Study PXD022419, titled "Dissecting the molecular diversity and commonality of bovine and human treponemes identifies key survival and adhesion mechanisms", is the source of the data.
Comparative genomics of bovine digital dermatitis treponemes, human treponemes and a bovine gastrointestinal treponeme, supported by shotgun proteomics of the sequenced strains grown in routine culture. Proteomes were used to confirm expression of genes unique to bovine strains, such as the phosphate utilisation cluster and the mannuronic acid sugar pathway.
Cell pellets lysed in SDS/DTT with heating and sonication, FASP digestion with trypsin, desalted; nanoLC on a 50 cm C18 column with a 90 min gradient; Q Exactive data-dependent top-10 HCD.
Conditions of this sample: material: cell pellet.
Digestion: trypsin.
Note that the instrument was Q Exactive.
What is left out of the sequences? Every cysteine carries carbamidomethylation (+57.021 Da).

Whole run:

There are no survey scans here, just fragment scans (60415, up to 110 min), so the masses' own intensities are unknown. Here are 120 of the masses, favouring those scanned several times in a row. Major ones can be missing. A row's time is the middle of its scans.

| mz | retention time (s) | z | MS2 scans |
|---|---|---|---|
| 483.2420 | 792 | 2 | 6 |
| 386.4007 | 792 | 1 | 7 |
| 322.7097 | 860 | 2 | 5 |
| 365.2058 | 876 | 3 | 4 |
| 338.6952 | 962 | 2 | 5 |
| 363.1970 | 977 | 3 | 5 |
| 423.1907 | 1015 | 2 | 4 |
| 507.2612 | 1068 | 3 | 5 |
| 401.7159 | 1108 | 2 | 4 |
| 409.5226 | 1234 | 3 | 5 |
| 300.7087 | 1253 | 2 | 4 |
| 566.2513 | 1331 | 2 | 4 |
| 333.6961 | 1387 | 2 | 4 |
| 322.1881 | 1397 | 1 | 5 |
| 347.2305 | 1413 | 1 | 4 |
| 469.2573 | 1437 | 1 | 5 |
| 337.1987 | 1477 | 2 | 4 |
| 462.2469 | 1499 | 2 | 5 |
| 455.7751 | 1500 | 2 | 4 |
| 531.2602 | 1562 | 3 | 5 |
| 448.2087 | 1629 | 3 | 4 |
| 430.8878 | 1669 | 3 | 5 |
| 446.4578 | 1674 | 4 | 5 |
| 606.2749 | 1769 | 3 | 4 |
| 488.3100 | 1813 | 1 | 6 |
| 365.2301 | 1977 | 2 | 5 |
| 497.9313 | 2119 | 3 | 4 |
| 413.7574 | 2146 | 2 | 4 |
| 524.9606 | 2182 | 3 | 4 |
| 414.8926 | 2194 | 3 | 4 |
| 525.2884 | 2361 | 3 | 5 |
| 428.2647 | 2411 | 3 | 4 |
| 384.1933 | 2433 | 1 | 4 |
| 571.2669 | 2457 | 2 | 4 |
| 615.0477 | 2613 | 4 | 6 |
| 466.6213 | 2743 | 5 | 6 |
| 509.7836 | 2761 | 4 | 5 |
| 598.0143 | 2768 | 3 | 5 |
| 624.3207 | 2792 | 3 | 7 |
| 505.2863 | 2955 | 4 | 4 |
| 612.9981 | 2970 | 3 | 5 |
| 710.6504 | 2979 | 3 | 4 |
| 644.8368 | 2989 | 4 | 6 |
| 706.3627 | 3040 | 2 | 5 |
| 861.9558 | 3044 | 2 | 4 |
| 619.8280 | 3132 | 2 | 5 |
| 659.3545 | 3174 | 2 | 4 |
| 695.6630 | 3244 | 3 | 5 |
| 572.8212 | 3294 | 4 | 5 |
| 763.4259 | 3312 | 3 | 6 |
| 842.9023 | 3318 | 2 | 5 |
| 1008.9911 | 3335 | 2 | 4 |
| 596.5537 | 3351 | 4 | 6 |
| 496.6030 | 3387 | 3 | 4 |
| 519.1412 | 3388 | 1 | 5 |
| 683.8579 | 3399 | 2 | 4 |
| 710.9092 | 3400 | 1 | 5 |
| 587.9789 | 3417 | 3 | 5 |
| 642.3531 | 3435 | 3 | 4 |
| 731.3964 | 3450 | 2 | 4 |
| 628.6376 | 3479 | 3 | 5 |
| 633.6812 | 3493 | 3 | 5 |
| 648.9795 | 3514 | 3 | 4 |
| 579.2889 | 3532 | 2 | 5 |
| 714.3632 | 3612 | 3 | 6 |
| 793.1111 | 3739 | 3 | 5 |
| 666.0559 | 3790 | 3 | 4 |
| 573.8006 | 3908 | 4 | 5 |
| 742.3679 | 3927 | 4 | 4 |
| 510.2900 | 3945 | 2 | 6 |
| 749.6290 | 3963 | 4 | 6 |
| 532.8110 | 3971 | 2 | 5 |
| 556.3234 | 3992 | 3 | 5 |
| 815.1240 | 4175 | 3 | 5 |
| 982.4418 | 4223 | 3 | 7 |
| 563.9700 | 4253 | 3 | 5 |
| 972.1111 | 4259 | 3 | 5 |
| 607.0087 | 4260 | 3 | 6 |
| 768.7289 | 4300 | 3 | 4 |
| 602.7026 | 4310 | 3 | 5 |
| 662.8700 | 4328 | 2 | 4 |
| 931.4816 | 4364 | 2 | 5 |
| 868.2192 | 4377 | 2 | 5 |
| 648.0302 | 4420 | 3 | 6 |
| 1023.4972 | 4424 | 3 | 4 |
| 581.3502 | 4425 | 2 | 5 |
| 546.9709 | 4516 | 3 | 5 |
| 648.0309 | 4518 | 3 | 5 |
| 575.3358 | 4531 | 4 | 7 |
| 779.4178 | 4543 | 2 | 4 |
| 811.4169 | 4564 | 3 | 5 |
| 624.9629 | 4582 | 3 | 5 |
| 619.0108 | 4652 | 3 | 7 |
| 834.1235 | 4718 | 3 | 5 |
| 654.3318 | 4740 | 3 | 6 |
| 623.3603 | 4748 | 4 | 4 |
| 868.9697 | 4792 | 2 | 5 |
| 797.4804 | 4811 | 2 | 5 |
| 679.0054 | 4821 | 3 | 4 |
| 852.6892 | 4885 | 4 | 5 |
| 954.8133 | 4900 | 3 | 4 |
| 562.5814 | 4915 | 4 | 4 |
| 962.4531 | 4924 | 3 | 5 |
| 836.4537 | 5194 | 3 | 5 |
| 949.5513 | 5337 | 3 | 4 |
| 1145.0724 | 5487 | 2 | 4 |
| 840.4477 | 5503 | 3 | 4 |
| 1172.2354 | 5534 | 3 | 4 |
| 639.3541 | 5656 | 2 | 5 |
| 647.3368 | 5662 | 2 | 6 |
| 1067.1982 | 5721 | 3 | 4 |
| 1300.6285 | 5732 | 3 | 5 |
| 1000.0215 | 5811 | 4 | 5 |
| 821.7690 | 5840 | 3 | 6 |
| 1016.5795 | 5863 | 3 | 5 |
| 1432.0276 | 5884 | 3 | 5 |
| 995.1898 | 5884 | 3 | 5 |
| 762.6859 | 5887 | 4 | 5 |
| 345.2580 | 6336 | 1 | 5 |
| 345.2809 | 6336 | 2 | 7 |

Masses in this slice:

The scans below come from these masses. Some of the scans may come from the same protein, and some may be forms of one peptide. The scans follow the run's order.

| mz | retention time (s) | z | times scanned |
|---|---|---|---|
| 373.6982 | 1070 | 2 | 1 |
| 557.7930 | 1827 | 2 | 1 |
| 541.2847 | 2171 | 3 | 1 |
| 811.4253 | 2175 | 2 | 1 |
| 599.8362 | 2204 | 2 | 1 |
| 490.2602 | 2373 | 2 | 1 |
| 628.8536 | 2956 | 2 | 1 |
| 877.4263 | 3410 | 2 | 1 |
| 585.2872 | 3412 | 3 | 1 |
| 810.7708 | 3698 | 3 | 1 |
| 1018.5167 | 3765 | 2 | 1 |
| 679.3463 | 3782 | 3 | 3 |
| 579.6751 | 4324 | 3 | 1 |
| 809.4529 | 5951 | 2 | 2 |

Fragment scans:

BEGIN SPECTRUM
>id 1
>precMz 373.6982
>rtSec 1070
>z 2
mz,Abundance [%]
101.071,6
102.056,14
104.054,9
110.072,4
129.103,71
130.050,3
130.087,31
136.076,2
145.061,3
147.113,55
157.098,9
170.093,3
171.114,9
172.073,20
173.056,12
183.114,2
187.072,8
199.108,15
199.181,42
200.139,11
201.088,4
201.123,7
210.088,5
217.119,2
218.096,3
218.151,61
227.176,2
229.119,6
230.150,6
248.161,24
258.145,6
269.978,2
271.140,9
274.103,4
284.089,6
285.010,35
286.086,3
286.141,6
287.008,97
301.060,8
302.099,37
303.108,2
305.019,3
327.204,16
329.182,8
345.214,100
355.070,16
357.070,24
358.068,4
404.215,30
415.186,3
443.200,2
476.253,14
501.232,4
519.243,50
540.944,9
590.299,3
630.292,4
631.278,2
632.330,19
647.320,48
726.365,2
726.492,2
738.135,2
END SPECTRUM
Top hit: VGNMPTK
Assignment confidence: high
From: inorganic diphosphatase (TPHV1_510063, A0A0B7H255, Treponema phagedenis)
Peak annotations: M immonium at 104.054; a2 at 129.103; y1-NH3 at 130.087; y1 at 147.113; b2 at 157.098; y2-H2O at 230.150; y2 at 248.161; b3 at 271.140; y3-H2O at 327.204; y3 at 345.214; y4 at 476.253; y5 at 590.299; y6-NH3 at 630.292; y6 at 647.320

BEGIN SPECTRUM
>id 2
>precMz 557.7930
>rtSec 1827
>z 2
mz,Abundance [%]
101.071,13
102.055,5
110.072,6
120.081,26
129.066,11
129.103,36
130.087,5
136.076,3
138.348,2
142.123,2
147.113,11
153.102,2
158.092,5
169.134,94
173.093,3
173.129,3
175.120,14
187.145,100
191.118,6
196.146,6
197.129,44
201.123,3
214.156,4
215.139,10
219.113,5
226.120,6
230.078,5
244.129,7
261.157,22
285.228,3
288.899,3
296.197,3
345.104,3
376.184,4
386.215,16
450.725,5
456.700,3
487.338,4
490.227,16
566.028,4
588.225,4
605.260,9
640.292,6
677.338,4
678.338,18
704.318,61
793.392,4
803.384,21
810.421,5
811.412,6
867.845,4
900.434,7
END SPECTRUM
Top hit: TLPVVDNDNK
Assignment confidence: high
From: inorganic diphosphatase (TPHV1_510063, A0A0B7H255, Treponema phagedenis)
Peak annotations: y1-H2O at 129.103; y1-NH3 at 130.087; y1 at 147.113; a2 at 187.145; b2-H2O at 197.129; b2 at 215.139; int DN at 230.078; y2-NH3 at 244.129; y2 at 261.157; int PVV at 296.197; int DND at 345.104; y3 at 376.184; y8(2+) at 450.725; y4 at 490.227; y5-NH3 at 588.225; y5 at 605.260; int PVVDND at 640.292; y6 at 704.318; y7 at 803.384; y8 at 900.434

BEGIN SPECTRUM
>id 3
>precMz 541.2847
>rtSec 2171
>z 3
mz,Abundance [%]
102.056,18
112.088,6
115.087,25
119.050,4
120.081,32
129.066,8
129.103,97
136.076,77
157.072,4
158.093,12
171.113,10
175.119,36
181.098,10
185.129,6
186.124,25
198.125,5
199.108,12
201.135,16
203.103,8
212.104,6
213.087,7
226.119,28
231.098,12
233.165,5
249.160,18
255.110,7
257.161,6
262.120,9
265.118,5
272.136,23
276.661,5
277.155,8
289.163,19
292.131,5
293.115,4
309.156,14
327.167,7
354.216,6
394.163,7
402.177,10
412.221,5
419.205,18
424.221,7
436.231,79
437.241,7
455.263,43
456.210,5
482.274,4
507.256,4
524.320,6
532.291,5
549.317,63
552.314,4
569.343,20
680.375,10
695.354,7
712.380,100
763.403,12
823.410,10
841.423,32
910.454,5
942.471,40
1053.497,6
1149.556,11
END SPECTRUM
Top hit: AGKPTPQTEYIFNR
Assignment confidence: high
From: inorganic diphosphatase (TPHV1_510063, A0A0B7H255, Treponema phagedenis)
Peak annotations: E immonium at 102.056; R-NH3 immonium at 112.088; F immonium at 120.081; b2 at 129.066; Y immonium at 136.076; y1-NH3 at 158.093; int PT-CO at 171.113; y1 at 175.119; int PT-H2O at 181.098; int GK at 186.124; int PQ-CO at 198.125; int PT at 199.108; int TE-CO at 203.103; int TE-H2O at 213.087; int PQ at 226.119; int TE at 231.098; int YI-CO at 249.160; b3 at 257.161; int FN at 262.120; int EY-CO at 265.118; y2-NH3 at 272.136; b6(2+) at 276.661; int YI at 277.155; y2 at 289.163; int EY at 293.115; int TPQ-H2O at 309.156; int TPQ at 327.167; b4 at 354.216; int TEY at 394.163; y3-NH3 at 419.205; int YIF at 424.221; y3 at 436.231; b5 at 455.263; int PQTE at 456.210; a6 at 524.320; y4-NH3 at 532.291; y4 at 549.317; b6 at 552.314; b7 at 680.375; y5-NH3 at 695.354; y5 at 712.380; y6-H2O at 823.410; y6 at 841.423; y7 at 942.471; y8-NH3 at 1053.497

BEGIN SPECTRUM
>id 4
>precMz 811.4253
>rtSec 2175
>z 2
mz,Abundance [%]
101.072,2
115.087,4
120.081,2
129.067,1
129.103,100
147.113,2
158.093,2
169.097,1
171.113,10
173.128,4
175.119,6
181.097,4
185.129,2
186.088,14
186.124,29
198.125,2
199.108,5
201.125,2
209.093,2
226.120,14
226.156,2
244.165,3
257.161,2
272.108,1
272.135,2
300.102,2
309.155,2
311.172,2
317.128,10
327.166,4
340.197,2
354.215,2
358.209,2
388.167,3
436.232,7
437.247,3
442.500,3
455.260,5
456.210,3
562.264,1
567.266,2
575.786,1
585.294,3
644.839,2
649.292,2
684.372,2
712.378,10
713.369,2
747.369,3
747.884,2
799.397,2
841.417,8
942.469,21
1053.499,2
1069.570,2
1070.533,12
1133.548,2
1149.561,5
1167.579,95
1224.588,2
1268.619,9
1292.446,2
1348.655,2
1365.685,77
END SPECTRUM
Same neutral mass as scan 3, at another charge and at about the same time. The peaks in common include scan 3's b3, b4, b5, y1, y3, y5, y6 and y7.
Top hit: AGKPTPQTEYIFNR
Assignment confidence: high
From: inorganic diphosphatase (TPHV1_510063, A0A0B7H255, Treponema phagedenis)
Peak annotations: a2 at 101.072; F immonium at 120.081; b2 at 129.067; y1-NH3 at 158.093; int PT-CO at 171.113; y1 at 175.119; int PT-H2O at 181.097; int GK at 186.124; int PQ-CO at 198.125; int PT at 199.108; int PQ at 226.120; int KP at 226.156; b3 at 257.161; y2-NH3 at 272.135; int TPQ-H2O at 309.155; int TPQ at 327.166; b4 at 354.215; y3 at 436.232; b5-H2O at 437.247; b5 at 455.260; int PQTE at 456.210; y9-NH3(2+) at 575.786; b11-NH3(2+) at 585.294; y5 at 712.378; y6 at 841.417; y7 at 942.469; y8-NH3 at 1053.499; y8 at 1070.533; y9-H2O at 1149.561; y9 at 1167.579; y10 at 1268.619; y11-NH3 at 1348.655; y11 at 1365.685
Looks chimeric with: ANMAVGGTGIVSGM[Oxidation]NPK/2 at m/z 810.40, with y1 at 147.113; b2 at 186.088; y2 at 244.165; b3 at 317.128; y3 at 358.209; b4 at 388.167; y5 at 562.264

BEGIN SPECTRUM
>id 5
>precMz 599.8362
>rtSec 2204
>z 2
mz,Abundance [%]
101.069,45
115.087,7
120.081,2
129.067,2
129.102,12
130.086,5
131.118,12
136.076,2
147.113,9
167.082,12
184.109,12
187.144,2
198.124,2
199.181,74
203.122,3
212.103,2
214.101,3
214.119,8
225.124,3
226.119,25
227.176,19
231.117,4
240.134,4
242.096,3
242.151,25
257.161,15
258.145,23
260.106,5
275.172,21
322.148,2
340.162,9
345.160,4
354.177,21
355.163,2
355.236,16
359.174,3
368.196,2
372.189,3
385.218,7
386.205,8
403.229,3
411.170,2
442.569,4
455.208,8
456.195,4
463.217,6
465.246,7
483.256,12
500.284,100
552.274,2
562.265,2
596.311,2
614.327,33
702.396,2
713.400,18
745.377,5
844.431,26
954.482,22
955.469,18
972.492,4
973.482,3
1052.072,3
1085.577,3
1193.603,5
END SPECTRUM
Top hit: ILQMVNPQQK
Assignment confidence: high
From: inorganic diphosphatase (TPHV1_510063, A0A0B7H255, Treponema phagedenis)
Peak annotations: y1-H2O at 129.102; y1-NH3 at 130.086; y1 at 147.113; int NP-CO at 184.109; int PQ-CO at 198.124; a2 at 199.181; int MV-CO at 203.122; int NP at 212.103; int VN at 214.119; int PQ at 226.119; b2 at 227.176; int MV at 231.117; int LQ at 242.151; y2-H2O at 257.161; y2-NH3 at 258.145; int QM at 260.106; y2 at 275.172; int NPQ at 340.162; int MVN at 345.160; int PQQ at 354.177; b3 at 355.236; int QMV at 359.174; y3-H2O at 385.218; y3-NH3 at 386.205; y3 at 403.229; y4-NH3 at 483.256; y4 at 500.284; y5 at 614.327; y6 at 713.400; y7 at 844.431; y8-NH3 at 955.469; y8 at 972.492; y9 at 1085.577

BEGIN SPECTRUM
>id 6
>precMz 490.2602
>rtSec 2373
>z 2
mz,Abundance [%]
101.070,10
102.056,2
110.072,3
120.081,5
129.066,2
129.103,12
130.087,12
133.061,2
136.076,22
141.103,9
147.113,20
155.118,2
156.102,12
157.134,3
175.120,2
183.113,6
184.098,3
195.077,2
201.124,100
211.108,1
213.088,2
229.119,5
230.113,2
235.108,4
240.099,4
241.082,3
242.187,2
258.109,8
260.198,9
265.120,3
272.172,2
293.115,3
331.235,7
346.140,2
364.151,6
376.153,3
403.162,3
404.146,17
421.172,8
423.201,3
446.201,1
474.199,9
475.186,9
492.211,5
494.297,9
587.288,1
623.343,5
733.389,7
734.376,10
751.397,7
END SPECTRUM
Top hit: DIQEYAIK
Assignment confidence: high
From: inorganic diphosphatase (TPHV1_510063, A0A0B7H255, Treponema phagedenis)
Peak annotations: Q immonium at 101.070; E immonium at 102.056; y1-H2O at 129.103; y1-NH3 at 130.087; Y immonium at 136.076; y1 at 147.113; a2 at 201.124; b2-H2O at 211.108; b2 at 229.119; int QE-CO at 230.113; int YA at 235.108; int QE-H2O at 240.099; y2-H2O at 242.187; int QE at 258.109; y2 at 260.198; int EY-CO at 265.120; int EY at 293.115; y3 at 331.235; int EYA-H2O at 346.140; int EYA at 364.151; int QEY-H2O at 403.162; int QEY at 421.172; int QEYA at 492.211; y4 at 494.297; y5 at 623.343; y6-H2O at 733.389; y6-NH3 at 734.376; y6 at 751.397

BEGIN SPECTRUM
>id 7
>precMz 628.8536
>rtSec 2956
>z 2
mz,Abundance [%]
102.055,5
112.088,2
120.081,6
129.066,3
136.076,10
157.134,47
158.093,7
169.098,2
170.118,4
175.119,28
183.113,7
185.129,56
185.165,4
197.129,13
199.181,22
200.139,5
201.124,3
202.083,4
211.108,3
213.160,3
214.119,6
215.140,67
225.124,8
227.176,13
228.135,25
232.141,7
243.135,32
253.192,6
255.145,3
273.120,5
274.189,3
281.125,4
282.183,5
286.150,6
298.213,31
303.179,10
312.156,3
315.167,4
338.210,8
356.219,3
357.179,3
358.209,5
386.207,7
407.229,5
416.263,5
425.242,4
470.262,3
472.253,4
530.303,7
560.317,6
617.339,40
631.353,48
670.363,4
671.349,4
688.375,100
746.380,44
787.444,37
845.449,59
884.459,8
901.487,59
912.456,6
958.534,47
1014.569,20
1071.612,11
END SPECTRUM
Top hit: ELLNVASNIAGR
Assignment confidence: high
From: inorganic diphosphatase (TPHV1_510063, A0A0B7H255, Treponema phagedenis)
Peak annotations: a1 at 102.055; R-NH3 immonium at 112.088; int AG at 129.066; y1-NH3 at 158.093; y1 at 175.119; int LL-CO at 199.181; int LN-CO at 200.139; int SN at 202.083; int NV at 214.119; a2 at 215.140; b2-H2O at 225.124; int LL at 227.176; int LN at 228.135; y2 at 232.141; b2 at 243.135; int ASN at 273.120; y3-NH3 at 286.150; y3 at 303.179; int SNI at 315.167; b3-H2O at 338.210; b3 at 356.219; int ASNI at 386.207; y4 at 416.263; b4 at 470.262; y5 at 530.303; y6 at 617.339; y7-H2O at 670.363; y7-NH3 at 671.349; y7 at 688.375; y8 at 787.444; y9-NH3 at 884.459; y9 at 901.487; y10 at 1014.569
Looks chimeric with: AIIIVDAANTVR/2 at m/z 628.37, with b2 at 185.129; y2 at 274.189; b3 at 298.213; y5 at 560.317; y6 at 631.353; y7 at 746.380; y8 at 845.449; y9 at 958.534; y10 at 1071.612

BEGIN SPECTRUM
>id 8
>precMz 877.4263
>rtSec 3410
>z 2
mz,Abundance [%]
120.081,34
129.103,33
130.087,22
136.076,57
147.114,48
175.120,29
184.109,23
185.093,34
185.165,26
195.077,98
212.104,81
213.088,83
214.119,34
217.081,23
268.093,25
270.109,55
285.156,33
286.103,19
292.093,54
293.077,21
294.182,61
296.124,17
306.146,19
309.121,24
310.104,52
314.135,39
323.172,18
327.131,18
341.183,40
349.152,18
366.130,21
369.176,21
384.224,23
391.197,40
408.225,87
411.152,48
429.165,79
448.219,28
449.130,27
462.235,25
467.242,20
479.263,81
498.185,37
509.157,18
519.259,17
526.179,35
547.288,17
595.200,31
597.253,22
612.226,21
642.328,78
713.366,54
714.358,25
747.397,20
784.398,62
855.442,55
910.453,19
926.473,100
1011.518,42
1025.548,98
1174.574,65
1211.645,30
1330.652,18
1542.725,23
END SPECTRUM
Top hit: NPDTDSVVAAAAYANFK
Assignment confidence: high
From: inorganic diphosphatase (TPHV1_510063, A0A0B7H255, Treponema phagedenis)
Peak annotations: F immonium at 120.081; y1-H2O at 129.103; y1-NH3 at 130.087; Y immonium at 136.076; y1 at 147.114; a2 at 184.109; int PD-CO at 185.093; b2-NH3 at 195.077; b2 at 212.104; int PD at 213.088; int AAA at 214.119; int DT at 217.081; int AAAA at 285.156; y2 at 294.182; int PDT-H2O at 296.124; int AAY at 306.146; b3-H2O at 309.121; b3-NH3 at 310.104; int PDT at 314.135; b3 at 327.131; int YAN at 349.152; y3-NH3 at 391.197; y3 at 408.225; b4-NH3 at 411.152; int PDTD at 429.165; y4-NH3 at 462.235; y4 at 479.263; b5-NH3 at 526.179; b6-H2O at 612.226; y5 at 642.328; y6 at 713.366; y14(2+) at 714.358; y7 at 784.398; y8 at 855.442; y9 at 926.473; y10 at 1025.548; y12 at 1211.645; y15 at 1542.725

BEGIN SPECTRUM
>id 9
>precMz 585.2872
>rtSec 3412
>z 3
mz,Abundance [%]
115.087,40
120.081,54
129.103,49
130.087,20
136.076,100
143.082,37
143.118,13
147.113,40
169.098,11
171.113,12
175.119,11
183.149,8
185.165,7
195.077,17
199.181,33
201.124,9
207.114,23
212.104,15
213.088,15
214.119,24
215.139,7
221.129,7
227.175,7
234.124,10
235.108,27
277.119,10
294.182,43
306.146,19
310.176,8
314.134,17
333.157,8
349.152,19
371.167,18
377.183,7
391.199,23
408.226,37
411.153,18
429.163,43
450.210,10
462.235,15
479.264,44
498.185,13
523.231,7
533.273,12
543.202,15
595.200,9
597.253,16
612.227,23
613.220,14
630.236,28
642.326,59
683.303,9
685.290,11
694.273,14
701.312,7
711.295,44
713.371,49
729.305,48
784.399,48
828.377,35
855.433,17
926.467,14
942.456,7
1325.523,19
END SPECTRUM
Same neutral mass as scan 8, at another charge and at about the same time. Shared peaks include scan 8's y2, y3, y4, y5, y6, y7, y8 and y9.
Top hit: NPDTDSVVAAAAYANFK
Assignment confidence: high
From: inorganic diphosphatase (TPHV1_510063, A0A0B7H255, Treponema phagedenis)
Peak annotations: int AA-CO at 115.087; F immonium at 120.081; y1-H2O at 129.103; y1-NH3 at 130.087; Y immonium at 136.076; int AA at 143.082; int VA-CO at 143.118; y1 at 147.113; int VA at 171.113; b2-NH3 at 195.077; int AY-CO at 207.114; b2 at 212.104; int PD at 213.088; int AAA at 214.119; int AY at 235.108; y2 at 294.182; int AAY at 306.146; int PDT at 314.134; int ANF at 333.157; int YAN at 349.152; int AAAY at 377.183; y3-NH3 at 391.199; y3 at 408.226; b4-NH3 at 411.153; int PDTD at 429.163; y4-NH3 at 462.235; y4 at 479.264; b5 at 543.202; b6-H2O at 612.227; b6-NH3 at 613.220; b6 at 630.236; y5 at 642.326; a7 at 701.312; b7-H2O at 711.295; y6 at 713.371; b7 at 729.305; y7 at 784.399; b8 at 828.377; y8 at 855.433; y9 at 926.467

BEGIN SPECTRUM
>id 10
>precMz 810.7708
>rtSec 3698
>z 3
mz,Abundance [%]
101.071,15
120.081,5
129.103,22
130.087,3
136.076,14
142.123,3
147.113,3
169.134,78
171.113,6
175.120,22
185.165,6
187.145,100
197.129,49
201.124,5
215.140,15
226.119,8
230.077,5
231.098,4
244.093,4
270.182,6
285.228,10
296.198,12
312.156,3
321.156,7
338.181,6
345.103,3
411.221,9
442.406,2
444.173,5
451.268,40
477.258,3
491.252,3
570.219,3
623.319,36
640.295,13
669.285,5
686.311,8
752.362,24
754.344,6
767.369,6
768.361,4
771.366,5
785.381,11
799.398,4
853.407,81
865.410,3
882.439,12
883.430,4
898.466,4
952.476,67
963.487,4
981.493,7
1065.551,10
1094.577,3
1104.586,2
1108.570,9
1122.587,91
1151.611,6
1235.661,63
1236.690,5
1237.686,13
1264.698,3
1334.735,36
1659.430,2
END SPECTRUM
Top hit: TLPVVDNDNKVIGIVTEGDIYR
Assignment confidence: high
From: inorganic diphosphatase (TPHV1_510063, A0A0B7H255, Treponema phagedenis)
Peak annotations: Y immonium at 136.076; int IG at 171.113; y1 at 175.120; a2 at 187.145; b2-H2O at 197.129; int VT at 201.124; b2 at 215.140; int DN at 230.077; int TE at 231.098; int VIG at 270.182; int PVV at 296.198; y5(2+) at 312.156; y2-NH3 at 321.156; y2 at 338.181; int DND at 345.103; int VDND at 444.173; y3 at 451.268; y5 at 623.319; int PVVDND at 640.295; y6 at 752.362; y7 at 853.407; y8 at 952.476; b19-H2O(2+) at 981.493; y9 at 1065.551; y10-H2O at 1104.586; y20(2+) at 1108.570; y10 at 1122.587; y11 at 1235.661; y12 at 1334.735

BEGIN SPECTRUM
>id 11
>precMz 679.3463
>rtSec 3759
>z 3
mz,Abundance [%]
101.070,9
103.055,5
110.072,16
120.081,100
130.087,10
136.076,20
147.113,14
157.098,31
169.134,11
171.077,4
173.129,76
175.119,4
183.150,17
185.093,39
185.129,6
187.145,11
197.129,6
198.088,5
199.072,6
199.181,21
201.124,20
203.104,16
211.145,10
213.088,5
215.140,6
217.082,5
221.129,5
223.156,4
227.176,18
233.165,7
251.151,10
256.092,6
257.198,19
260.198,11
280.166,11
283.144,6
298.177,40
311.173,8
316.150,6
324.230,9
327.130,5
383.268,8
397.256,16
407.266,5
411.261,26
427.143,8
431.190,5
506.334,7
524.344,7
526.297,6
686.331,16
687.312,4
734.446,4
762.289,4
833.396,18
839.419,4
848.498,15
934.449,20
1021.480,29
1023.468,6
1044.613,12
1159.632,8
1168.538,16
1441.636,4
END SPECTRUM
Top hit: SPILIAGSEFSTFCEHLK
Assignment confidence: high
From: inorganic diphosphatase (TPHV1_510063, A0A0B7H255, Treponema phagedenis)
Peak annotations: H immonium at 110.072; F immonium at 120.081; y1-NH3 at 130.087; y1 at 147.113; a2 at 157.098; int PI-CO at 183.150; b2 at 185.093; int IA at 185.129; int SE-H2O at 199.072; int IL-CO at 199.181; int PI at 211.145; int SE at 217.082; int HL-CO at 223.156; int IL at 227.176; int HL at 251.151; y2 at 260.198; b3-H2O at 280.166; b3 at 298.177; int PIL at 324.230; a4 at 383.268; y3 at 397.256; b4 at 411.261; int CEH at 427.143; b5-H2O at 506.334; b5 at 524.344; y4 at 526.297; y5 at 686.331; y6 at 833.396; y7 at 934.449; y8 at 1021.480; y9 at 1168.538; y12 at 1441.636

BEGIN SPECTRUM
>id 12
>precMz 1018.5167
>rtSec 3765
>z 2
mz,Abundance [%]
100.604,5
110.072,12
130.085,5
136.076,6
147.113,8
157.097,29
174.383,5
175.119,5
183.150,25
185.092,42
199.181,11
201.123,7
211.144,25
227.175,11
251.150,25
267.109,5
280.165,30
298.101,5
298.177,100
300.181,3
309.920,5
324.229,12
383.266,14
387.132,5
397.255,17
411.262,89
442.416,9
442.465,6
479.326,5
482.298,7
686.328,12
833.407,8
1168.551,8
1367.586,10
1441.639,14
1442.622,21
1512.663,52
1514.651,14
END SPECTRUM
The same neutral mass as scan 11, at another charge and at about the same time. The peaks in common include scan 11's b3, b4, y1, y3, y5, y6, y9 and y12.
Top hit: SPILIAGSEFSTFCEHLK
Assignment confidence: high
From: inorganic diphosphatase (TPHV1_510063, A0A0B7H255, Treponema phagedenis)
Peak annotations: H immonium at 110.072; y1-NH3 at 130.085; y1 at 147.113; a2 at 157.097; int PI-CO at 183.150; b2 at 185.092; int IL-CO at 199.181; int PI at 211.144; int IL at 227.175; int HL at 251.150; int EH at 267.109; b3-H2O at 280.165; b3 at 298.177; int PIL at 324.229; a4 at 383.266; y3 at 397.255; b4 at 411.262; y5 at 686.328; y6 at 833.407; y9 at 1168.551; y11-NH3 at 1367.586; y12 at 1441.639; y13 at 1512.663

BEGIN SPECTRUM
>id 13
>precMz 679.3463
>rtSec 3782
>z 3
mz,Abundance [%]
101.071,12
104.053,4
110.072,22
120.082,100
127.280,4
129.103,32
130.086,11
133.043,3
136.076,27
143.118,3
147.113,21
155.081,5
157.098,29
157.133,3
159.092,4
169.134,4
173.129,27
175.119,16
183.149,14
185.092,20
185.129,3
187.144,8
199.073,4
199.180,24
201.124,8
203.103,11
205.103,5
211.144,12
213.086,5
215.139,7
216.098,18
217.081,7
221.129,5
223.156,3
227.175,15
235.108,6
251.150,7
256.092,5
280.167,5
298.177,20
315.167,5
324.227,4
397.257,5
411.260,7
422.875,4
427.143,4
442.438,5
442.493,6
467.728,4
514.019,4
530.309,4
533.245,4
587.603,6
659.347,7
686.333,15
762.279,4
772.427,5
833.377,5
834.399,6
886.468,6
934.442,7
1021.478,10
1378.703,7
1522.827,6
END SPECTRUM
The same precursor as scan 11 and at about the same time. The peaks in common include that scan's b2, b3, b4, y1, y3, y5, y7 and y8.
Top hit: SPILIAGSEFSTFCEHLK
Assignment confidence: fairly high
From: inorganic diphosphatase (TPHV1_510063, A0A0B7H255, Treponema phagedenis)
Peak annotations: H immonium at 110.072; F immonium at 120.082; y1-H2O at 129.103; y1-NH3 at 130.086; C(cam) immonium at 133.043; y1 at 147.113; a2 at 157.098; int IA-CO at 157.133; int PI-CO at 183.149; b2 at 185.092; int IA at 185.129; int SE-H2O at 199.073; int IL-CO at 199.180; int PI at 211.144; int AGS at 216.098; int SE at 217.081; int HL-CO at 223.156; int IL at 227.175; int FS at 235.108; int HL at 251.150; b3-H2O at 280.167; b3 at 298.177; int PIL at 324.227; y3 at 397.257; b4 at 411.260; int CEH at 427.143; y7(2+) at 467.728; y5 at 686.333; y7 at 934.442; y8 at 1021.478

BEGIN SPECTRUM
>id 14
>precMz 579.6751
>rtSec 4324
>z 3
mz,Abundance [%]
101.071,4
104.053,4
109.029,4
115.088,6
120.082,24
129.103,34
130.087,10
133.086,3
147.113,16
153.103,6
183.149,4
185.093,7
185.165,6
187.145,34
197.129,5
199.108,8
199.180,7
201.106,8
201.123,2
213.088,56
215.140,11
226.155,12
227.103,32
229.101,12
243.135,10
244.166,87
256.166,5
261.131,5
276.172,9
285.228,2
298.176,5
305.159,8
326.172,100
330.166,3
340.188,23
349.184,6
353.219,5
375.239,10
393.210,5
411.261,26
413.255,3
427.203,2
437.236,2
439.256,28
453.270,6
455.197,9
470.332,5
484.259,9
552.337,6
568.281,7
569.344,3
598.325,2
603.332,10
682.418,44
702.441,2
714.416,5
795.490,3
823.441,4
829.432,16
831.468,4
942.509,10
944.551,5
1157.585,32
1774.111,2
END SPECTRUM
Top hit: FKVPMPELIPDLIPK
Assignment confidence: high
From: inorganic diphosphatase (TPHV1_510063, A0A0B7H255, Treponema phagedenis)
Peak annotations: M immonium at 104.053; F immonium at 120.082; y1-H2O at 129.103; y1-NH3 at 130.087; y1 at 147.113; y2-H2O at 226.155; y2 at 244.166; b2 at 276.172; int IPD at 326.172; int PEL at 340.188; b3 at 375.239; int LIPD at 439.256; int PELI at 453.270; int PMPE at 455.197; y4 at 470.332; int PMPEL at 568.281; b5 at 603.332; y6 at 682.418; y7 at 795.490; b7 at 829.432; b8 at 942.509

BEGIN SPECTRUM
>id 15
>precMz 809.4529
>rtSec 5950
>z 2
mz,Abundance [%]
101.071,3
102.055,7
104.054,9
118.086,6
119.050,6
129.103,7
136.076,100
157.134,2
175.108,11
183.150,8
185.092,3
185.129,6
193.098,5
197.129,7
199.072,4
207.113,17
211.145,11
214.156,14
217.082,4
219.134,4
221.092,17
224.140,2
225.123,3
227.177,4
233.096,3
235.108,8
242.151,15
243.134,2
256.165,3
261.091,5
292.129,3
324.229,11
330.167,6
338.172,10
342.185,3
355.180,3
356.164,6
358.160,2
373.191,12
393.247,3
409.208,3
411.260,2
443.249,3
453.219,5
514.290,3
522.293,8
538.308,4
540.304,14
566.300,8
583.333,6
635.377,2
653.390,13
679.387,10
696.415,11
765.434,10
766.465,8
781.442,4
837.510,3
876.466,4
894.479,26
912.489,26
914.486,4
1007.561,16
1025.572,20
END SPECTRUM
Top hit: QLMPLLSEILAAYGV
Assignment confidence: high
From: inorganic diphosphatase (TPHV1_510063, A0A0B7H255, Treponema phagedenis)
Peak annotations: a1 at 101.071; E immonium at 102.055; M immonium at 104.054; y1 at 118.086; Y immonium at 136.076; int LA-CO at 157.134; y2 at 175.108; int PL-CO at 183.150; int LA at 185.129; int YG-CO at 193.098; int SE-H2O at 199.072; int AY-CO at 207.113; int PL at 211.145; a2 at 214.156; int SE at 217.082; int YG at 221.092; b2-H2O at 224.140; b2-NH3 at 225.123; int LL at 227.177; int AY at 235.108; b2 at 242.151; int EI at 243.134; int LAA at 256.165; int AYG at 292.129; int PLL at 324.229; int LSE at 330.167; y3 at 338.172; int LMP at 342.185; b3-H2O at 355.180; b3-NH3 at 356.164; b3 at 373.191; y4 at 409.208; int PLLS at 411.260; int LLSE at 443.249; b4-NH3 at 453.219; int PLLSE at 540.304; b5-NH3 at 566.300; b5 at 583.333; int PLLSEI at 653.390; b6-NH3 at 679.387; b6 at 696.415; b7-H2O at 765.434; b8-H2O at 894.479; b8 at 912.489; b9-H2O at 1007.561; b9 at 1025.572

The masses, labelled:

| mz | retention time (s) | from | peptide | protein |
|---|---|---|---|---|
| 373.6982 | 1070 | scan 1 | VGNMPTK | inorganic diphosphatase (A0A0B7H255) |
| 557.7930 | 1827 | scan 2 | TLPVVDNDNK | inorganic diphosphatase (A0A0B7H255) |
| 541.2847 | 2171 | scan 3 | AGKPTPQTEYIFNR | inorganic diphosphatase (A0A0B7H255) |
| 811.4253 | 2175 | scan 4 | AGKPTPQTEYIFNR | inorganic diphosphatase (A0A0B7H255) |
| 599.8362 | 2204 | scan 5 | ILQMVNPQQK | inorganic diphosphatase (A0A0B7H255) |
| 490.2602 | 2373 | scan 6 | DIQEYAIK | inorganic diphosphatase (A0A0B7H255) |
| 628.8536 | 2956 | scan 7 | ELLNVASNIAGR | inorganic diphosphatase (A0A0B7H255) |
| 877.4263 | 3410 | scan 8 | NPDTDSVVAAAAYANFK | inorganic diphosphatase (A0A0B7H255) |
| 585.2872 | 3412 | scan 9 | NPDTDSVVAAAAYANFK | inorganic diphosphatase (A0A0B7H255) |
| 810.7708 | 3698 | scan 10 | TLPVVDNDNKVIGIVTEGDIYR | inorganic diphosphatase (A0A0B7H255) |
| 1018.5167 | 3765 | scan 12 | SPILIAGSEFSTFCEHLK | inorganic diphosphatase (A0A0B7H255) |
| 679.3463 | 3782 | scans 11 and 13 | SPILIAGSEFSTFCEHLK | inorganic diphosphatase (A0A0B7H255) |
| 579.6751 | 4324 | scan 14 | FKVPMPELIPDLIPK | inorganic diphosphatase (A0A0B7H255) |
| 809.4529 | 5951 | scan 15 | QLMPLLSEILAAYGV | inorganic diphosphatase (A0A0B7H255) |

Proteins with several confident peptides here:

- Scans 1, 2, 3, 4, 5, 6, 7, 8, 9, 10, 11, 12, 13, 14 and 15: 11 peptides of inorganic diphosphatase (TPHV1_510063, A0A0B7H255, Treponema phagedenis). These scans cover residues 25-41, 54-82, 137-146, 176-193, 209-216, 296-317, 352-358, 435-446 and 549-563 of its 563 residues.